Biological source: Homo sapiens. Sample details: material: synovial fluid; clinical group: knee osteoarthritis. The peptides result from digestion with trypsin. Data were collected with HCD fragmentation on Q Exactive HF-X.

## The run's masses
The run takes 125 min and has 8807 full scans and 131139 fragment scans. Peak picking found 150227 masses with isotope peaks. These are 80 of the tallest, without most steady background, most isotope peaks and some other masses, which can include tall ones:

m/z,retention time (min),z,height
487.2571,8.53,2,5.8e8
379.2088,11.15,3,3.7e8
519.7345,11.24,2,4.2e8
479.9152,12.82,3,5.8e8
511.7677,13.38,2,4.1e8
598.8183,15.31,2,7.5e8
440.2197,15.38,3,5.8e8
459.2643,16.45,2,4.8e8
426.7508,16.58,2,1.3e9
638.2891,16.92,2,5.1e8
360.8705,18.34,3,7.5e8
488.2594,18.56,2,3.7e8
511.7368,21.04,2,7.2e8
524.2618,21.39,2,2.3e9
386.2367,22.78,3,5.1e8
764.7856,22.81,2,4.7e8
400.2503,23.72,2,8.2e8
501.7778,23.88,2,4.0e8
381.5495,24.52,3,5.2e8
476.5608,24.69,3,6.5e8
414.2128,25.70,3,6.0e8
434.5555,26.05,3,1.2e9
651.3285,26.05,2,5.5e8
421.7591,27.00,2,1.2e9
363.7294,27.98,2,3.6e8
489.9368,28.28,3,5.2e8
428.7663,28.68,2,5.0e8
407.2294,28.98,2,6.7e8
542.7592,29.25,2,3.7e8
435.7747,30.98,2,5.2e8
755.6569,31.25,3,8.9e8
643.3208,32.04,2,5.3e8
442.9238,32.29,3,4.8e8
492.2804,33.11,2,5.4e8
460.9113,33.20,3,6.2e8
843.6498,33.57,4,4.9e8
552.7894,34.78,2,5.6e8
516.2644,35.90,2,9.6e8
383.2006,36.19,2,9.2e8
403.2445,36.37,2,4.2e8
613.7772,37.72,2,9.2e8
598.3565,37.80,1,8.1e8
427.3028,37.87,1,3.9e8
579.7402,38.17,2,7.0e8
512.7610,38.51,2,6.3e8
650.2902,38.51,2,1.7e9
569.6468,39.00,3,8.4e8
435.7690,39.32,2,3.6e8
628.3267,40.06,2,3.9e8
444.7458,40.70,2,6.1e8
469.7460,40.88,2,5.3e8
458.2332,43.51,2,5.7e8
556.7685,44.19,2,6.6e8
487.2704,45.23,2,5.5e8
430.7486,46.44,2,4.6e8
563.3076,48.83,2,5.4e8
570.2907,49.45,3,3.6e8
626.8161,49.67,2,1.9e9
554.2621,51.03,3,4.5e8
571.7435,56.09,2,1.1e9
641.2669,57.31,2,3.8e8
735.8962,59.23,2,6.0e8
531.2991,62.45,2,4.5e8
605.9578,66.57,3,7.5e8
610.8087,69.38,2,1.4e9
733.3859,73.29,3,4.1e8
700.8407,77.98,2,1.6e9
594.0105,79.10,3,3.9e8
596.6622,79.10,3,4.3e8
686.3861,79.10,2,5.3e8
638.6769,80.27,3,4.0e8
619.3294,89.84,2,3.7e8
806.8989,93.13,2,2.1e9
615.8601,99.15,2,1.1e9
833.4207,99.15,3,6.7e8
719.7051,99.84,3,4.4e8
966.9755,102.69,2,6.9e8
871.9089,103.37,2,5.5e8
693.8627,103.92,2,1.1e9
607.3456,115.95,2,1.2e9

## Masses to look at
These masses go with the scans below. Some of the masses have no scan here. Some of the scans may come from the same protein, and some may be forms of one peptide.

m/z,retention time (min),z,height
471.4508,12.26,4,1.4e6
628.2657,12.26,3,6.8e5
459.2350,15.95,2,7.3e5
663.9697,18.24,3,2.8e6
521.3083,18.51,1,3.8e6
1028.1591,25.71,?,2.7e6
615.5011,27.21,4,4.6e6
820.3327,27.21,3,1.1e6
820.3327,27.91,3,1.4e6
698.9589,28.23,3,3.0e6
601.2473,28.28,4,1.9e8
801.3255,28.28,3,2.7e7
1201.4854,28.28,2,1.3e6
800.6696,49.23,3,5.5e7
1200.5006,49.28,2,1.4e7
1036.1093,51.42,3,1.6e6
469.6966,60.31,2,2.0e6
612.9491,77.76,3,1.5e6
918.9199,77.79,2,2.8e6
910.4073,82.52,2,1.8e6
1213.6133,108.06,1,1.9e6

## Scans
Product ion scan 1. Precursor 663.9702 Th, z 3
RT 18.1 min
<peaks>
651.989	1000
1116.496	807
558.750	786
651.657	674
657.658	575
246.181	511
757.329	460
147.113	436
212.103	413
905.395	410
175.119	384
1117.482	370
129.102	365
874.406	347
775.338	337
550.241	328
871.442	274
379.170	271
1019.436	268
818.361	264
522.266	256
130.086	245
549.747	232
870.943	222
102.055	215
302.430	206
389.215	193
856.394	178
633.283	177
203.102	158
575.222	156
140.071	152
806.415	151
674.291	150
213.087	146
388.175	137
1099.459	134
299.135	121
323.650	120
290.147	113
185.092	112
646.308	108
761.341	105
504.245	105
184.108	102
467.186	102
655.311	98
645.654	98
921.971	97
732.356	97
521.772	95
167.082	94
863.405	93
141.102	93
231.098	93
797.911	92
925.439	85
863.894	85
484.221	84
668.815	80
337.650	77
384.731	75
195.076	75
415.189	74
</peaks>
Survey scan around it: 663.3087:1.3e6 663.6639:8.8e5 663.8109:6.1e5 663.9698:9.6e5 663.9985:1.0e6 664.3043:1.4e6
Fragment ions: {"175.119": "y1 +R", "290.147": "y2 +D", "389.215": "y3 +V", "504.245": "y4 +D", "633.283": "y5 +E", "761.341": "y6 +Q", "818.361": "y7 +G", "905.395": "y8 +S", "1019.436": "y9 +N", "1116.496": "y10 +P", "558.750": "y10²⁺", "415.189": "b3 +KD(+57.02)N", "575.222": "b4 +C(+57.02)", "674.291": "b5 +V", "337.650": "b5²⁺", "775.338": "b6 +T", "388.175": "b6²⁺", "874.406": "b7 +V", "1099.459": "y10-NH3", "549.747": "y10-H2O²⁺", "550.241": "y10-NH3²⁺", "757.329": "b6-H2O", "379.170": "b6-H2O²⁺", "856.394": "b7-H2O", "184.108": "int PN-CO", "212.103": "int PN", "299.135": "int PNS", "102.055": "imm E"}
Candidates, best first:
  KD(+57.02)NC(+57.02)VTVPNSGQEDVDR | toss-up
  K(+57.02)DNC(+57.02)VTVPNSGQEDVDR | long shot
  (+57.02)-KDNC(+57.02)VTVPNSGQEDVDR | long shot
Too few site-determining ions to place the modification firmly.
From: Cartilage oligomeric matrix protein (COMP, P49747), if the peptide is right

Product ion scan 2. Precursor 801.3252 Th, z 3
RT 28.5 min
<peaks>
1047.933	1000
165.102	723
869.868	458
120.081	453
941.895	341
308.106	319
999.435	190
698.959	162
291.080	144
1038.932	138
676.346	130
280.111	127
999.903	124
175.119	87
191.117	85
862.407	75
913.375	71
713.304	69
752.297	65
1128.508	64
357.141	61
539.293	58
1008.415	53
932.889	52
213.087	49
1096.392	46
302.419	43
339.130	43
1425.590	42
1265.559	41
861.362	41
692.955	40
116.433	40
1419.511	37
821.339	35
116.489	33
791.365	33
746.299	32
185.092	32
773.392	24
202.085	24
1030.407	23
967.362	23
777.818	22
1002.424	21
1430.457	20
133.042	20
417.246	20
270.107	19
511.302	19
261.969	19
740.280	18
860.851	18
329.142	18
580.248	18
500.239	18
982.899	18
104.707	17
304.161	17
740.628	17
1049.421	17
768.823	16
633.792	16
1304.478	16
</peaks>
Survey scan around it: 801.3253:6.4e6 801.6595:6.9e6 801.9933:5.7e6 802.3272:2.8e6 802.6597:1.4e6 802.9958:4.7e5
Fragment ions: {"175.119": "y1 +R", "304.161": "y2 +E", "417.246": "y3 +L", "676.346": "y5 +C(+57.02)V", "791.365": "y6 +D", "862.407": "y7 +A", "500.239": "y8²⁺ +H", "1128.508": "y9 +E", "1265.559": "y10 +H", "1425.590": "y11 +C(+57.02)", "713.304": "y11²⁺", "777.818": "y12²⁺ +E", "821.339": "y13²⁺ +S", "869.868": "y14²⁺ +P", "913.375": "y15²⁺ +S", "941.895": "y16²⁺ +G", "1047.933": "y18²⁺ +PD", "698.959": "y18³⁺", "752.297": "y19³⁺ +C(+57.02)", "308.106": "b2 +FC(+57.02)", "768.823": "y12-H2O²⁺", "860.851": "y14-H2O²⁺", "861.362": "y14-NH3²⁺", "932.889": "y16-H2O²⁺", "1038.932": "y18-H2O²⁺", "280.111": "a2", "185.092": "int SP", "213.087": "int PD", "270.107": "int PDG", "329.142": "int GSPS", "357.141": "int PDGS", "120.081": "imm F", "133.042": "imm C(cam)"}
Candidates, best first:
  FC(+57.02)PDGSPSEC(+57.02)HEHADC(+57.02)VLER | near certain
From: Cartilage oligomeric matrix protein (COMP, P49747)

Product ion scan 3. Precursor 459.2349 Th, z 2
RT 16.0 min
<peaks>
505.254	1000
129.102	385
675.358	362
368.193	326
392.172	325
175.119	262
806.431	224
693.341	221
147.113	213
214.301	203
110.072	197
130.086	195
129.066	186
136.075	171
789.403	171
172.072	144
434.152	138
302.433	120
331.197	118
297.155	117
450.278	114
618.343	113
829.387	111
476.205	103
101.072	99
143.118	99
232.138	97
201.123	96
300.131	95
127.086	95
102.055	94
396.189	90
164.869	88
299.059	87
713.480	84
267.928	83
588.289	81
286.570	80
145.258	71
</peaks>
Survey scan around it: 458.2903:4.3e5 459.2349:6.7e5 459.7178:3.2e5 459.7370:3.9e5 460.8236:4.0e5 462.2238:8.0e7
Fragment ions: {"175.119": "y1 +R", "232.138": "y2 +G", "392.172": "y3 +C(+57.02)", "505.254": "y4 +L", "618.343": "y5 +I", "675.358": "y6 +G", "789.403": "y7 +N", "129.066": "b2 +AG", "300.131": "b4 +NG", "396.189": "b5-NH3", "101.072": "a2", "172.072": "int GN"}
Candidates, best first:
  AGNGILC(+57.02)GR | near certain
From: Cartilage oligomeric matrix protein (COMP, P49747)

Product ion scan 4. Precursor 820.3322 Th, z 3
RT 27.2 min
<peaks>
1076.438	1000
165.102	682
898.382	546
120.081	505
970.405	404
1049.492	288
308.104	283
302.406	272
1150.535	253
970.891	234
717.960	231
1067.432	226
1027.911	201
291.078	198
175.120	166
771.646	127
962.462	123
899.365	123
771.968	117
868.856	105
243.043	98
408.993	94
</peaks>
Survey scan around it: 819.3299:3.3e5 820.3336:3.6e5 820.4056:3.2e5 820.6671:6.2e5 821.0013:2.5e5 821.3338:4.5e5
Fragment ions: {"175.120": "y1 +R", "898.382": "y14²⁺", "970.405": "y16²⁺ +GS", "1027.911": "y17²⁺ +D", "1076.438": "y18²⁺ +P", "717.960": "y18³⁺", "308.104": "b2 +FC(+57.02)", "1067.432": "y18-H2O²⁺", "120.081": "imm F"}
Candidates, best first:
  FC(+57.02)PDGSPSEC(+57.02)H(+57.02)EHADC(+57.02)VLER | long shot
  FC(+57.02)PDGSPSEC(+57.02)HEH(+57.02)ADC(+57.02)VLER | long shot
Too few site-determining ions to place the modification firmly.
From: Cartilage oligomeric matrix protein (COMP, P49747), if the peptide is right

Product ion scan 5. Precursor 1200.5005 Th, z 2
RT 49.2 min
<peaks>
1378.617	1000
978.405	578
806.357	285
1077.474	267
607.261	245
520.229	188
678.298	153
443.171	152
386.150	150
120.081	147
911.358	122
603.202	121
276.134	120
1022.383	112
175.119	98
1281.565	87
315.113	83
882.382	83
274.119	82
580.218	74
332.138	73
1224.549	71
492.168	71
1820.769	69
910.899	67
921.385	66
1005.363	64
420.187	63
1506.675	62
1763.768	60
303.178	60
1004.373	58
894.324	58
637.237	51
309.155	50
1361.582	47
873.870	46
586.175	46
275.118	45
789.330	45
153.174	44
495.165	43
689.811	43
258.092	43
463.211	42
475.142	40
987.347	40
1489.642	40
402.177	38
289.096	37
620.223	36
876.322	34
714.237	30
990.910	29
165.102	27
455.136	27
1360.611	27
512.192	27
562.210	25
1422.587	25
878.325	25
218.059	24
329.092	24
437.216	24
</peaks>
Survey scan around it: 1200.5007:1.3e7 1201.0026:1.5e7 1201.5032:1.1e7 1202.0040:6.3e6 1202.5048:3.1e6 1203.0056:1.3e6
Fragment ions: {"175.119": "y1 +R", "303.178": "y2 +Q", "463.211": "y3 +C(+57.02)", "520.229": "y4 +G", "607.261": "y5 +S", "678.298": "y6 +A", "806.357": "y7 +Q", "921.385": "y8 +D", "978.405": "y9 +G", "1077.474": "y10 +V", "1224.549": "y11 +F", "1281.565": "y12 +G", "1378.617": "y13 +P", "689.811": "y13²⁺", "1506.675": "y14 +Q", "1763.768": "y16 +PC(+57.02)", "882.382": "y16²⁺", "1820.769": "y17 +G", "910.899": "y17²⁺", "990.910": "y18²⁺ +C(+57.02)", "420.187": "b4", "580.218": "b5 +C(+57.02)", "637.237": "b6 +G", "894.324": "b8 +PC(+57.02)", "1022.383": "b9 +Q", "1422.587": "b13", "789.330": "y7-NH3", "1360.611": "y13-H2O", "1361.582": "y13-NH3", "1489.642": "y14-NH3", "873.870": "y16-NH3²⁺", "274.119": "b3-H2O", "402.177": "b4-H2O", "562.210": "b5-H2O", "1004.373": "b9-H2O", "1005.363": "b9-NH3", "218.059": "int C(+57.02)G", "258.092": "int PC(+57.02)", "276.134": "int FQ", "289.096": "int QC(+57.02)", "315.113": "int C(+57.02)GP", "386.150": "int PC(+57.02)Q", "443.171": "int QC(+57.02)GP", "475.142": "int C(+57.02)GPC(+57.02)", "120.081": "imm F"}
Candidates, best first:
  GSFQC(+57.02)GPC(+57.02)QPGFVGDQASGC(+57.02)QR | near certain
From: Cartilage oligomeric matrix protein (COMP, P49747)

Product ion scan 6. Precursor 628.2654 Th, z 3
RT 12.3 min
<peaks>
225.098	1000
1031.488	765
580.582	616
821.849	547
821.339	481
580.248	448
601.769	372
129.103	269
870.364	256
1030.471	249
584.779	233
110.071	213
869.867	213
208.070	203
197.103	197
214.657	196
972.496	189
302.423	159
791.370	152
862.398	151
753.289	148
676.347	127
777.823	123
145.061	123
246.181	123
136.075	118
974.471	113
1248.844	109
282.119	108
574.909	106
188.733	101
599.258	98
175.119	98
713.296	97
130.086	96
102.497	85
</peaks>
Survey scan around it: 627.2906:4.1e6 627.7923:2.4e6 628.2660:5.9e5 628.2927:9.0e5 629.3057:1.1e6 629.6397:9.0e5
Relative to scan 2, this peptide measures about 519.18 Da lighter. Shared peaks include that scan's y1, y5, y6, y11²⁺, y12²⁺, y13²⁺ and y14²⁺.
Fragment ions: {"175.119": "y1 +R", "676.347": "y5", "791.370": "y6 +D", "713.296": "y11²⁺", "777.823": "y12²⁺ +E", "821.339": "y13²⁺ +S", "869.867": "y14²⁺ +P", "580.248": "y14³⁺", "145.061": "b2 +GS", "110.071": "imm H", "580.582": "y14³⁺ M+1", "870.364": "y14²⁺ M+1"}
Candidates, best first:
  GSPSEC(+57.02)HEHADC(+57.02)VLER | near certain
From: Cartilage oligomeric matrix protein (COMP, P49747)

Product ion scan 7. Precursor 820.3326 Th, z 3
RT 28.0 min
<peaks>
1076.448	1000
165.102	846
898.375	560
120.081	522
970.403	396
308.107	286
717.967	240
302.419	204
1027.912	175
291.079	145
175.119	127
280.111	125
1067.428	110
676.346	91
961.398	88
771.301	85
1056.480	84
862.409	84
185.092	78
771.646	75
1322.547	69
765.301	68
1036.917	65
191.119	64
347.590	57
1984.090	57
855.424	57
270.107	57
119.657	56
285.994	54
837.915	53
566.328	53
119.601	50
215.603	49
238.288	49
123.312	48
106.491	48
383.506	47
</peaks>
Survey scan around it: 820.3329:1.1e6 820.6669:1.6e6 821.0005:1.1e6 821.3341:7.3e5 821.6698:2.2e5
Fragment ions: {"175.119": "y1 +R", "676.346": "y5", "862.409": "y7 +AD", "1056.480": "y8 +H(+57.02)", "898.375": "y14²⁺", "970.403": "y16²⁺ +GS", "1027.912": "y17²⁺ +D", "1076.448": "y18²⁺ +P", "717.967": "y18³⁺", "308.107": "b2 +FC(+57.02)", "961.398": "y16-H2O²⁺", "1067.428": "y18-H2O²⁺", "280.111": "a2", "185.092": "int SP", "270.107": "int PDG", "120.081": "imm F"}
Candidates, best first:
  FC(+57.02)PDGSPSEC(+57.02)HEH(+57.02)ADC(+57.02)VLER | long shot
From: Cartilage oligomeric matrix protein (COMP, P49747), if the peptide is right

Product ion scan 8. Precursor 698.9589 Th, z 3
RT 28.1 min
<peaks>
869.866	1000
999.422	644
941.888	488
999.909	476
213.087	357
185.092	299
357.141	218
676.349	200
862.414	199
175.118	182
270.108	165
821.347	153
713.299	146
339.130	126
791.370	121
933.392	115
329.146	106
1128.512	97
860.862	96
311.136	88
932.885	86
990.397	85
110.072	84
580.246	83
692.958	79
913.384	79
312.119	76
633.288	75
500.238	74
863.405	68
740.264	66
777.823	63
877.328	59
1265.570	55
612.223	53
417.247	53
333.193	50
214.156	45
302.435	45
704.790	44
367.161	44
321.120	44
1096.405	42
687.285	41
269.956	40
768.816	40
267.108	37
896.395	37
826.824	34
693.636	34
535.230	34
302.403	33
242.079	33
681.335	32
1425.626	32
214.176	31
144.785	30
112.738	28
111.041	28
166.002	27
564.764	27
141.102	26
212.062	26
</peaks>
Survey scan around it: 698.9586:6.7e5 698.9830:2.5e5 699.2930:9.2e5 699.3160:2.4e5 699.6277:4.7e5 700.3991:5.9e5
Against scan 6, the neutral mass is about 212.08 Da heavier. Recurring here: scan 6's y1, y5, y6, y11²⁺, y12²⁺, y13²⁺ and y14²⁺. Moved by the same mass: scan 6's b2 to 357.141 (b4 here).
Fragment ions: {"175.118": "y1 +R", "417.247": "y3 +LE", "676.349": "y5 +C(+57.02)V", "791.370": "y6 +D", "862.414": "y7 +A", "500.238": "y8²⁺ +H", "1128.512": "y9 +E", "564.764": "y9²⁺", "1265.570": "y10 +H", "633.288": "y10²⁺", "1425.626": "y11 +C(+57.02)", "713.299": "y11²⁺", "777.823": "y12²⁺ +E", "821.347": "y13²⁺ +S", "869.866": "y14²⁺ +P", "913.384": "y15²⁺ +S", "941.888": "y16²⁺ +G", "999.422": "y17²⁺ +D", "213.087": "b2 +PD", "270.108": "b3 +G", "357.141": "b4 +S", "1096.405": "b10", "704.790": "y11-NH3²⁺", "768.816": "y12-H2O²⁺", "860.862": "y14-H2O²⁺", "932.885": "y16-H2O²⁺", "933.392": "y16-NH3²⁺", "990.397": "y17-H2O²⁺", "339.130": "b4-H2O", "185.092": "a2", "329.146": "a4", "692.958": "precursor-H2O³⁺", "267.108": "int HE", "740.264": "int PSEC(+57.02)HE", "110.072": "imm H"}
Candidates, best first:
  PDGSPSEC(+57.02)HEHADC(+57.02)VLER | near certain
From: Cartilage oligomeric matrix protein (COMP, P49747)

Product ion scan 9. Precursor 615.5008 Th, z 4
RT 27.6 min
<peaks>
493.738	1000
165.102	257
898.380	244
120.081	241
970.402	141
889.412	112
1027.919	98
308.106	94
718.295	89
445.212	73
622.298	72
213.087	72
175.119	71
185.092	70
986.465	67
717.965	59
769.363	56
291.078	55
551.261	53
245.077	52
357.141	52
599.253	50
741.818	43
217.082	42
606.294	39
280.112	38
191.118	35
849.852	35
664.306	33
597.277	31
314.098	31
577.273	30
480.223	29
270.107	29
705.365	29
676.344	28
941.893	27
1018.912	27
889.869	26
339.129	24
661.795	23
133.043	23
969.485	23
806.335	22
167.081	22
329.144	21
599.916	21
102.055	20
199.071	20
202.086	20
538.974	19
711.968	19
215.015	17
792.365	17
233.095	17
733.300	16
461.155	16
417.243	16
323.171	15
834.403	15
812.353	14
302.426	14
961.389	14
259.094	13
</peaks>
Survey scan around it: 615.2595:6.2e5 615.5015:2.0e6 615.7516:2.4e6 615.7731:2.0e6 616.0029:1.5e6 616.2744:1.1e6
Fragment ions: {"175.119": "y1 +R", "417.243": "y3 +LE", "676.344": "y5 +C(+57.02)V", "661.795": "y10²⁺", "741.818": "y11²⁺ +C(+57.02)", "806.335": "y12²⁺ +E", "849.852": "y13²⁺ +S", "898.380": "y14²⁺ +P", "599.253": "y14³⁺", "941.893": "y15²⁺ +S", "970.402": "y16²⁺ +G", "1027.919": "y17²⁺ +D", "717.965": "y18³⁺ +P", "308.106": "b2 +FC(+57.02)", "733.300": "y11-NH3²⁺", "889.869": "y14-NH3²⁺", "1018.912": "y17-H2O²⁺", "280.112": "a2", "270.107": "int PDG", "329.144": "int GSPS", "357.141": "int PDGS", "102.055": "imm E", "120.081": "imm F", "133.043": "imm C(cam)", "718.295": "y18³⁺ M+1"}
Candidates, best first:
  FC(+57.02)PDGSPSEC(+57.02)H(+57.02)EHADC(+57.02)VLER | long shot
  FC(+57.02)PDGSPSEC(+57.02)HEH(+57.02)ADC(+57.02)VLER | long shot
  FC(+57.02)PDGSPSEC(+57.02)HE(+57.02)HADC(+57.02)VLER | long shot
Too few site-determining ions to place the modification firmly.
From: Cartilage oligomeric matrix protein (COMP, P49747), if the peptide is right

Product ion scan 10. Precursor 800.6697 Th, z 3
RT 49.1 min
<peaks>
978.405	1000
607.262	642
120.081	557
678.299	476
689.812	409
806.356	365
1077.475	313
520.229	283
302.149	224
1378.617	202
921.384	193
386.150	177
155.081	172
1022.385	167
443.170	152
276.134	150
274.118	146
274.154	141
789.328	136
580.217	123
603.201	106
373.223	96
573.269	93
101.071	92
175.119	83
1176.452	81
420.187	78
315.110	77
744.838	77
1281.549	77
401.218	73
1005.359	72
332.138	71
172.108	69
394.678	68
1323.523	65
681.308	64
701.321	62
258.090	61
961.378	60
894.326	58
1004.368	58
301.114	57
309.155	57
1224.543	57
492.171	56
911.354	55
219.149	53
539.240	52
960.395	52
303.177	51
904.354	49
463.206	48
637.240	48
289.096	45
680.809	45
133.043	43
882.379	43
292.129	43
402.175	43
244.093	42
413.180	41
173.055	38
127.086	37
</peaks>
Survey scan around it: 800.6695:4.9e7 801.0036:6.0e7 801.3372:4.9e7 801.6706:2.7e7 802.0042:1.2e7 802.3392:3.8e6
The same neutral mass as scan 5, at another charge and at about the same time. Shared peaks include that scan's y7, y8, y9, y10, y11, y13, y13²⁺ and y16²⁺.
Fragment ions: {"175.119": "y1 +R", "303.177": "y2 +Q", "463.206": "y3 +C(+57.02)", "520.229": "y4 +G", "607.262": "y5 +S", "678.299": "y6 +A", "806.356": "y7 +Q", "921.384": "y8 +D", "978.405": "y9 +G", "1077.475": "y10 +V", "539.240": "y10²⁺", "1224.543": "y11 +F", "1378.617": "y13 +PG", "689.812": "y13²⁺", "882.379": "y16²⁺ +PC(+57.02)Q", "292.129": "b3 +GSF", "420.187": "b4 +Q", "580.217": "b5 +C(+57.02)", "637.240": "b6 +G", "894.326": "b8 +PC(+57.02)", "1022.385": "b9 +Q", "1176.452": "b11 +PG", "1323.523": "b12 +F", "789.328": "y7-NH3", "394.678": "y7-H2O²⁺", "904.354": "y8-NH3", "960.395": "y9-H2O", "961.378": "y9-NH3", "680.809": "y13-H2O²⁺", "744.838": "y14-H2O²⁺", "274.118": "b3-H2O", "402.175": "b4-H2O", "1004.368": "b9-H2O", "1005.359": "b9-NH3", "127.086": "int GP-CO", "155.081": "int GP", "173.055": "int GD", "244.093": "int DQ", "258.090": "int PC(+57.02)", "276.134": "int FQ", "289.096": "int QC(+57.02)", "301.114": "int GDQ", "302.149": "int PGF", "315.110": "int C(+57.02)GP", "386.150": "int PC(+57.02)Q", "401.218": "int PGFV", "443.170": "int QC(+57.02)GP", "573.269": "int PGFVGD", "101.071": "imm Q", "120.081": "imm F", "133.043": "imm C(cam)", "681.308": "y13-H2O²⁺ M+1"}
Candidates, best first:
  GSFQC(+57.02)GPC(+57.02)QPGFVGDQASGC(+57.02)QR | near certain
From: Cartilage oligomeric matrix protein (COMP, P49747)

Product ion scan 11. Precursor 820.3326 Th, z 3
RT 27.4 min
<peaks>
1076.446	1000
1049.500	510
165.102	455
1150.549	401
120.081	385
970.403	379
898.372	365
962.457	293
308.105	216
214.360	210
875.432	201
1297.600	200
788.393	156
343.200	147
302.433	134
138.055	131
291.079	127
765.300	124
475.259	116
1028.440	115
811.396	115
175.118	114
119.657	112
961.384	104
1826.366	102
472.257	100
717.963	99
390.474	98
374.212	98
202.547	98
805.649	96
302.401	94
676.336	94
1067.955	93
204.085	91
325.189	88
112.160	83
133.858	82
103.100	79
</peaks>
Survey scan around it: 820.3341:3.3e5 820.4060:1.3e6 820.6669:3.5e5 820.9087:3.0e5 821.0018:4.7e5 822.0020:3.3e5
Fragment ions: {"175.118": "y1 +R", "676.336": "y5", "898.372": "y14²⁺", "970.403": "y16²⁺ +GS", "1076.446": "y18²⁺ +PD", "717.963": "y18³⁺", "308.105": "b2 +FC(+57.02)", "961.384": "y16-H2O²⁺", "120.081": "imm F"}
Candidates, best first:
  FC(+57.02)PDGSPSEC(+57.02)H(+57.02)EHADC(+57.02)VLER | long shot
  FC(+57.02)PDGSPSEC(+57.02)HEH(+57.02)ADC(+57.02)VLER | long shot
Too few site-determining ions to place the modification firmly.
From: Cartilage oligomeric matrix protein (COMP, P49747), if the peptide is right

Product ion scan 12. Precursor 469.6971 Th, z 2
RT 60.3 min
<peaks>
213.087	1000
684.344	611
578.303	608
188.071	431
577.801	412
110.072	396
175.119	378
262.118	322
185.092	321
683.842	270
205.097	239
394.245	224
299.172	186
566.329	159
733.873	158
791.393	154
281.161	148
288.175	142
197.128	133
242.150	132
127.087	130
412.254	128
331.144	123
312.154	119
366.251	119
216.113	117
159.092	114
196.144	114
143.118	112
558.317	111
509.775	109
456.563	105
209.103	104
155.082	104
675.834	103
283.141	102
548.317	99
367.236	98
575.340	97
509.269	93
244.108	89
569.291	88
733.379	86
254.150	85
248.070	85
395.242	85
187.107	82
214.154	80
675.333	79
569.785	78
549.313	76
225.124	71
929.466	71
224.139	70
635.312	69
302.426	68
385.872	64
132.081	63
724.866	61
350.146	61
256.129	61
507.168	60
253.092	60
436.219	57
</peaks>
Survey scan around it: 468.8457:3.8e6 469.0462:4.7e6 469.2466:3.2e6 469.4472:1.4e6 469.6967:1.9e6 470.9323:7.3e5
Fragment ions: {"205.097": "y1 +W", "262.118": "y2 +G", "248.070": "b2 +SC(+57.02)", "507.168": "b4 +VC(+57.02)", "244.108": "y2-H2O", "159.092": "imm W"}
Candidates, best first:
  SC(+57.02)VC(+57.02)AVGW | toss-up
From: Cartilage oligomeric matrix protein (COMP, P49747), if the peptide is right

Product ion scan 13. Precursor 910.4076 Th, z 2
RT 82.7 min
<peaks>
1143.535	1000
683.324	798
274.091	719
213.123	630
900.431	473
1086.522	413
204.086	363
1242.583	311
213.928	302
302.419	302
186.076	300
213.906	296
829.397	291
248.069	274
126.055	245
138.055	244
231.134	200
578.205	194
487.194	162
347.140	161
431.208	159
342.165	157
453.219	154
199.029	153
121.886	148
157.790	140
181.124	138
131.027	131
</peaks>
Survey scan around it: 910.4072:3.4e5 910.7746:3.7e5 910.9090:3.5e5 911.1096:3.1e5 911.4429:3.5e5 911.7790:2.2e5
Fragment ions: {"829.397": "y8", "900.431": "y9 +A", "1086.522": "y10 +W", "1143.535": "y11 +G", "1242.583": "y12 +V", "248.069": "b2 +SC(+57.02)", "347.140": "b3 +V", "578.205": "b5 +C(+57.02)A"}
Candidates, best first:
  SC(+57.02)VC(+57.02)AVGWAGN(-17.03)GILC(+57.02)GR | long shot
From: Cartilage oligomeric matrix protein (COMP, P49747), if the peptide is right

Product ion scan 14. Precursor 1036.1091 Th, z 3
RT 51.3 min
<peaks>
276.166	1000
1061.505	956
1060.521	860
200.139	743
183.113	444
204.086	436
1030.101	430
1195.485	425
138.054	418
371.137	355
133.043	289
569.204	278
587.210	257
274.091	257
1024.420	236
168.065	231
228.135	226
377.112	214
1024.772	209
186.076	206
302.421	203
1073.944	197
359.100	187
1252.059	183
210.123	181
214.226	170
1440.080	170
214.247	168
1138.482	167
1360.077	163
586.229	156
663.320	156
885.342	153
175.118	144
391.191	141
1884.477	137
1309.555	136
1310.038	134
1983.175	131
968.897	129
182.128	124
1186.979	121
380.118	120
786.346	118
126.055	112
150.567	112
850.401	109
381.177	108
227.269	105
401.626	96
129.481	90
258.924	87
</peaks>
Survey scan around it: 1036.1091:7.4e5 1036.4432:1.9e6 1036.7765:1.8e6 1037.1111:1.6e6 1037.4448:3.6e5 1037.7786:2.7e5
Fragment ions: {"175.118": "y1 +R", "276.166": "y2 +T", "391.191": "y3 +N(+0.98)", "850.401": "y7", "1061.505": "y9 +PN", "786.346": "y13²⁺", "1073.944": "y18²⁺", "1138.482": "y19²⁺ +E", "1195.485": "y20²⁺ +N", "1252.059": "y21²⁺ +I", "1309.555": "y22²⁺ +D", "1360.077": "y23²⁺ +T", "1440.080": "y24²⁺ +C(+57.02)", "228.135": "b2 +QV", "1186.979": "y20-NH3²⁺", "210.123": "b2-H2O", "371.137": "b3-NH3", "586.229": "b5-H2O", "587.210": "b5-NH3", "885.342": "b15-NH3²⁺", "200.139": "a2", "1030.101": "precursor-H2O³⁺", "359.100": "int C(+57.02)TD-H2O", "377.112": "int C(+57.02)TD", "133.043": "imm C(cam)"}
Candidates, best first:
  QVC(+57.02)TDINEC(+57.02)ETGQHNC(+57.02)VPNSVC(+57.02)IN(+0.98)TR | very likely
  QVC(+57.02)TDINEC(+57.02)ETGQHN(+0.98)C(+57.02)VPNSVC(+57.02)INTR | long shot
Too few site-determining ions to place the modification firmly.
From: Cartilage oligomeric matrix protein (COMP, P49747)

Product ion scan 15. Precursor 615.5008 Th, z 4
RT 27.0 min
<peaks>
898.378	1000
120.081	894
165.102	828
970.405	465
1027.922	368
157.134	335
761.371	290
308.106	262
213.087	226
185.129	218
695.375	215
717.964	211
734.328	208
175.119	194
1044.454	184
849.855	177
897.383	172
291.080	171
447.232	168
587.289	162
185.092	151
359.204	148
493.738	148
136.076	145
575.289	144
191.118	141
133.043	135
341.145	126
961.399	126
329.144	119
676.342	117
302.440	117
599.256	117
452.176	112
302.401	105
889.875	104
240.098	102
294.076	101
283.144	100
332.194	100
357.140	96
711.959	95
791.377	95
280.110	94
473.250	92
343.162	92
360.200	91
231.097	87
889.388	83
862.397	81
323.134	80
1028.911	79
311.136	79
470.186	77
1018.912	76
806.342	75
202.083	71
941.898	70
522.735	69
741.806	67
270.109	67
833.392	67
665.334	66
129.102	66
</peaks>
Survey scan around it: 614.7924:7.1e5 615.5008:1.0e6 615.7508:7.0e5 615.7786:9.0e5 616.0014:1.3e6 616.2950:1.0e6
Fragment ions: {"175.119": "y1 +R", "676.342": "y5", "791.377": "y6 +D", "862.397": "y7 +A", "741.806": "y11²⁺", "806.342": "y12²⁺ +E", "849.855": "y13²⁺ +S", "898.378": "y14²⁺ +P", "599.256": "y14³⁺", "941.898": "y15²⁺ +S", "970.405": "y16²⁺ +G", "1027.922": "y17²⁺ +D", "717.964": "y18³⁺ +P", "308.106": "b2 +FC(+57.02)", "889.388": "y14-H2O²⁺", "889.875": "y14-NH3²⁺", "961.399": "y16-H2O²⁺", "1018.912": "y17-H2O²⁺", "280.110": "a2", "185.092": "int SP", "213.087": "int PD", "270.109": "int PDG", "329.144": "int GSPS", "357.140": "int PDGS", "120.081": "imm F", "133.043": "imm C(cam)"}
Candidates, best first:
  FC(+57.02)PDGSPSEC(+57.02)H(+57.02)EHADC(+57.02)VLER | long shot
  FC(+57.02)PDGSPSEC(+57.02)HEH(+57.02)ADC(+57.02)VLER | long shot
  FC(+57.02)PDGSPSEC(+57.02)HE(+57.02)HADC(+57.02)VLER | long shot
Too few site-determining ions to place the modification firmly.
From: Cartilage oligomeric matrix protein (COMP, P49747), if the peptide is right

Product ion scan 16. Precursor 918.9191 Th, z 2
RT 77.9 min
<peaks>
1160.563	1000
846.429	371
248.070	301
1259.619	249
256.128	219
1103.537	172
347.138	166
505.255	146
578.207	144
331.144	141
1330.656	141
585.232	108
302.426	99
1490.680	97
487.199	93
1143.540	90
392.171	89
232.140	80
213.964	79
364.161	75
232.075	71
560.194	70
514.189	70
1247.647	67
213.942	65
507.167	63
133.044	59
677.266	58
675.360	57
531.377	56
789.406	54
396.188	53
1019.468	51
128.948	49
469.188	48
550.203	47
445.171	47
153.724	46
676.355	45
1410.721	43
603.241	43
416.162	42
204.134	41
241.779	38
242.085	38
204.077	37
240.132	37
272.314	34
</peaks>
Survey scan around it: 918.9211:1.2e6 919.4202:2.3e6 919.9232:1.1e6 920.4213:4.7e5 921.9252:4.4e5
Relative to scan 3, this peptide measures about 919.37 Da heavier. Shared peaks include scan 3's y2, y3, y4, y6 and y7.
Fragment ions: {"232.140": "y2 +GR", "392.171": "y3 +C(+57.02)", "505.255": "y4 +L", "675.360": "y6 +GI", "789.406": "y7 +N", "846.429": "y8 +G", "1103.537": "y10 +WA", "1160.563": "y11 +G", "1259.619": "y12 +V", "1330.656": "y13 +A", "1490.680": "y14 +C(+57.02)", "248.070": "b2 +SC(+57.02)", "347.138": "b3 +V", "507.167": "b4 +C(+57.02)", "578.207": "b5 +A", "677.266": "b6 +V", "1143.540": "y11-NH3", "560.194": "b5-H2O", "232.075": "int C(+57.02)A", "331.144": "int VC(+57.02)A", "133.044": "imm C(cam)"}
Candidates, best first:
  SC(+57.02)VC(+57.02)AVGWAGNGILC(+57.02)GR | near certain
From: Cartilage oligomeric matrix protein (COMP, P49747)

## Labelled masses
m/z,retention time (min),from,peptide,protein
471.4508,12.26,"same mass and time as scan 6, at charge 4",GSPSEC(+57.02)HEHADC(+57.02)VLER,COMP
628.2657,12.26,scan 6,GSPSEC(+57.02)HEHADC(+57.02)VLER,COMP
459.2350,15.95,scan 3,AGNGILC(+57.02)GR,COMP
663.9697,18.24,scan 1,KD(+57.02)NC(+57.02)VTVPNSGQEDVDR (only a guess),"COMP, if the peptide is right"
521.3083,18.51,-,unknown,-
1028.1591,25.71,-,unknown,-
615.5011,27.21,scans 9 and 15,FC(+57.02)PDGSPSEC(+57.02)H(+57.02)EHADC(+57.02)VLER (only a guess),"COMP, if the peptide is right"
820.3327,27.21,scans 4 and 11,FC(+57.02)PDGSPSEC(+57.02)H(+57.02)EHADC(+57.02)VLER (only a guess),"COMP, if the peptide is right"
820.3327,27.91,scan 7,FC(+57.02)PDGSPSEC(+57.02)HEH(+57.02)ADC(+57.02)VLER (only a guess),"COMP, if the peptide is right"
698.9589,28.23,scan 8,PDGSPSEC(+57.02)HEHADC(+57.02)VLER,COMP
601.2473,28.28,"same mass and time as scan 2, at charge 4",FC(+57.02)PDGSPSEC(+57.02)HEHADC(+57.02)VLER,COMP
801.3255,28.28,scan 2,FC(+57.02)PDGSPSEC(+57.02)HEHADC(+57.02)VLER,COMP
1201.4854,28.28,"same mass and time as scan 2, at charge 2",FC(+57.02)PDGSPSEC(+57.02)HEHADC(+57.02)VLER,COMP
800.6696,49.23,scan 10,GSFQC(+57.02)GPC(+57.02)QPGFVGDQASGC(+57.02)QR,COMP
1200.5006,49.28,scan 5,GSFQC(+57.02)GPC(+57.02)QPGFVGDQASGC(+57.02)QR,COMP
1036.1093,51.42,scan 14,QVC(+57.02)TDINEC(+57.02)ETGQHNC(+57.02)VPNSVC(+57.02)IN(+0.98)TR (site uncertain),COMP
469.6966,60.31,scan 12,SC(+57.02)VC(+57.02)AVGW (uncertain),"COMP, if the peptide is right"
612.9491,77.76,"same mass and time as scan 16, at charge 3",SC(+57.02)VC(+57.02)AVGWAGNGILC(+57.02)GR,COMP
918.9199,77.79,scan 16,SC(+57.02)VC(+57.02)AVGWAGNGILC(+57.02)GR,COMP
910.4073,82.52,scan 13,SC(+57.02)VC(+57.02)AVGWAGN(-17.03)GILC(+57.02)GR (only a guess),"COMP, if the peptide is right"
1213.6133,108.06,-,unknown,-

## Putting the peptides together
- Scans 2, 3, 5, 6, 8, 10, 14 and 16: 7 peptides of Cartilage oligomeric matrix protein (COMP, P49747). These scans cover residues 176-223, 228-247 and 252-268 of its 757 residues. Scans 1, 4, 7, 9, 11, 12, 13 and 15 may belong here too.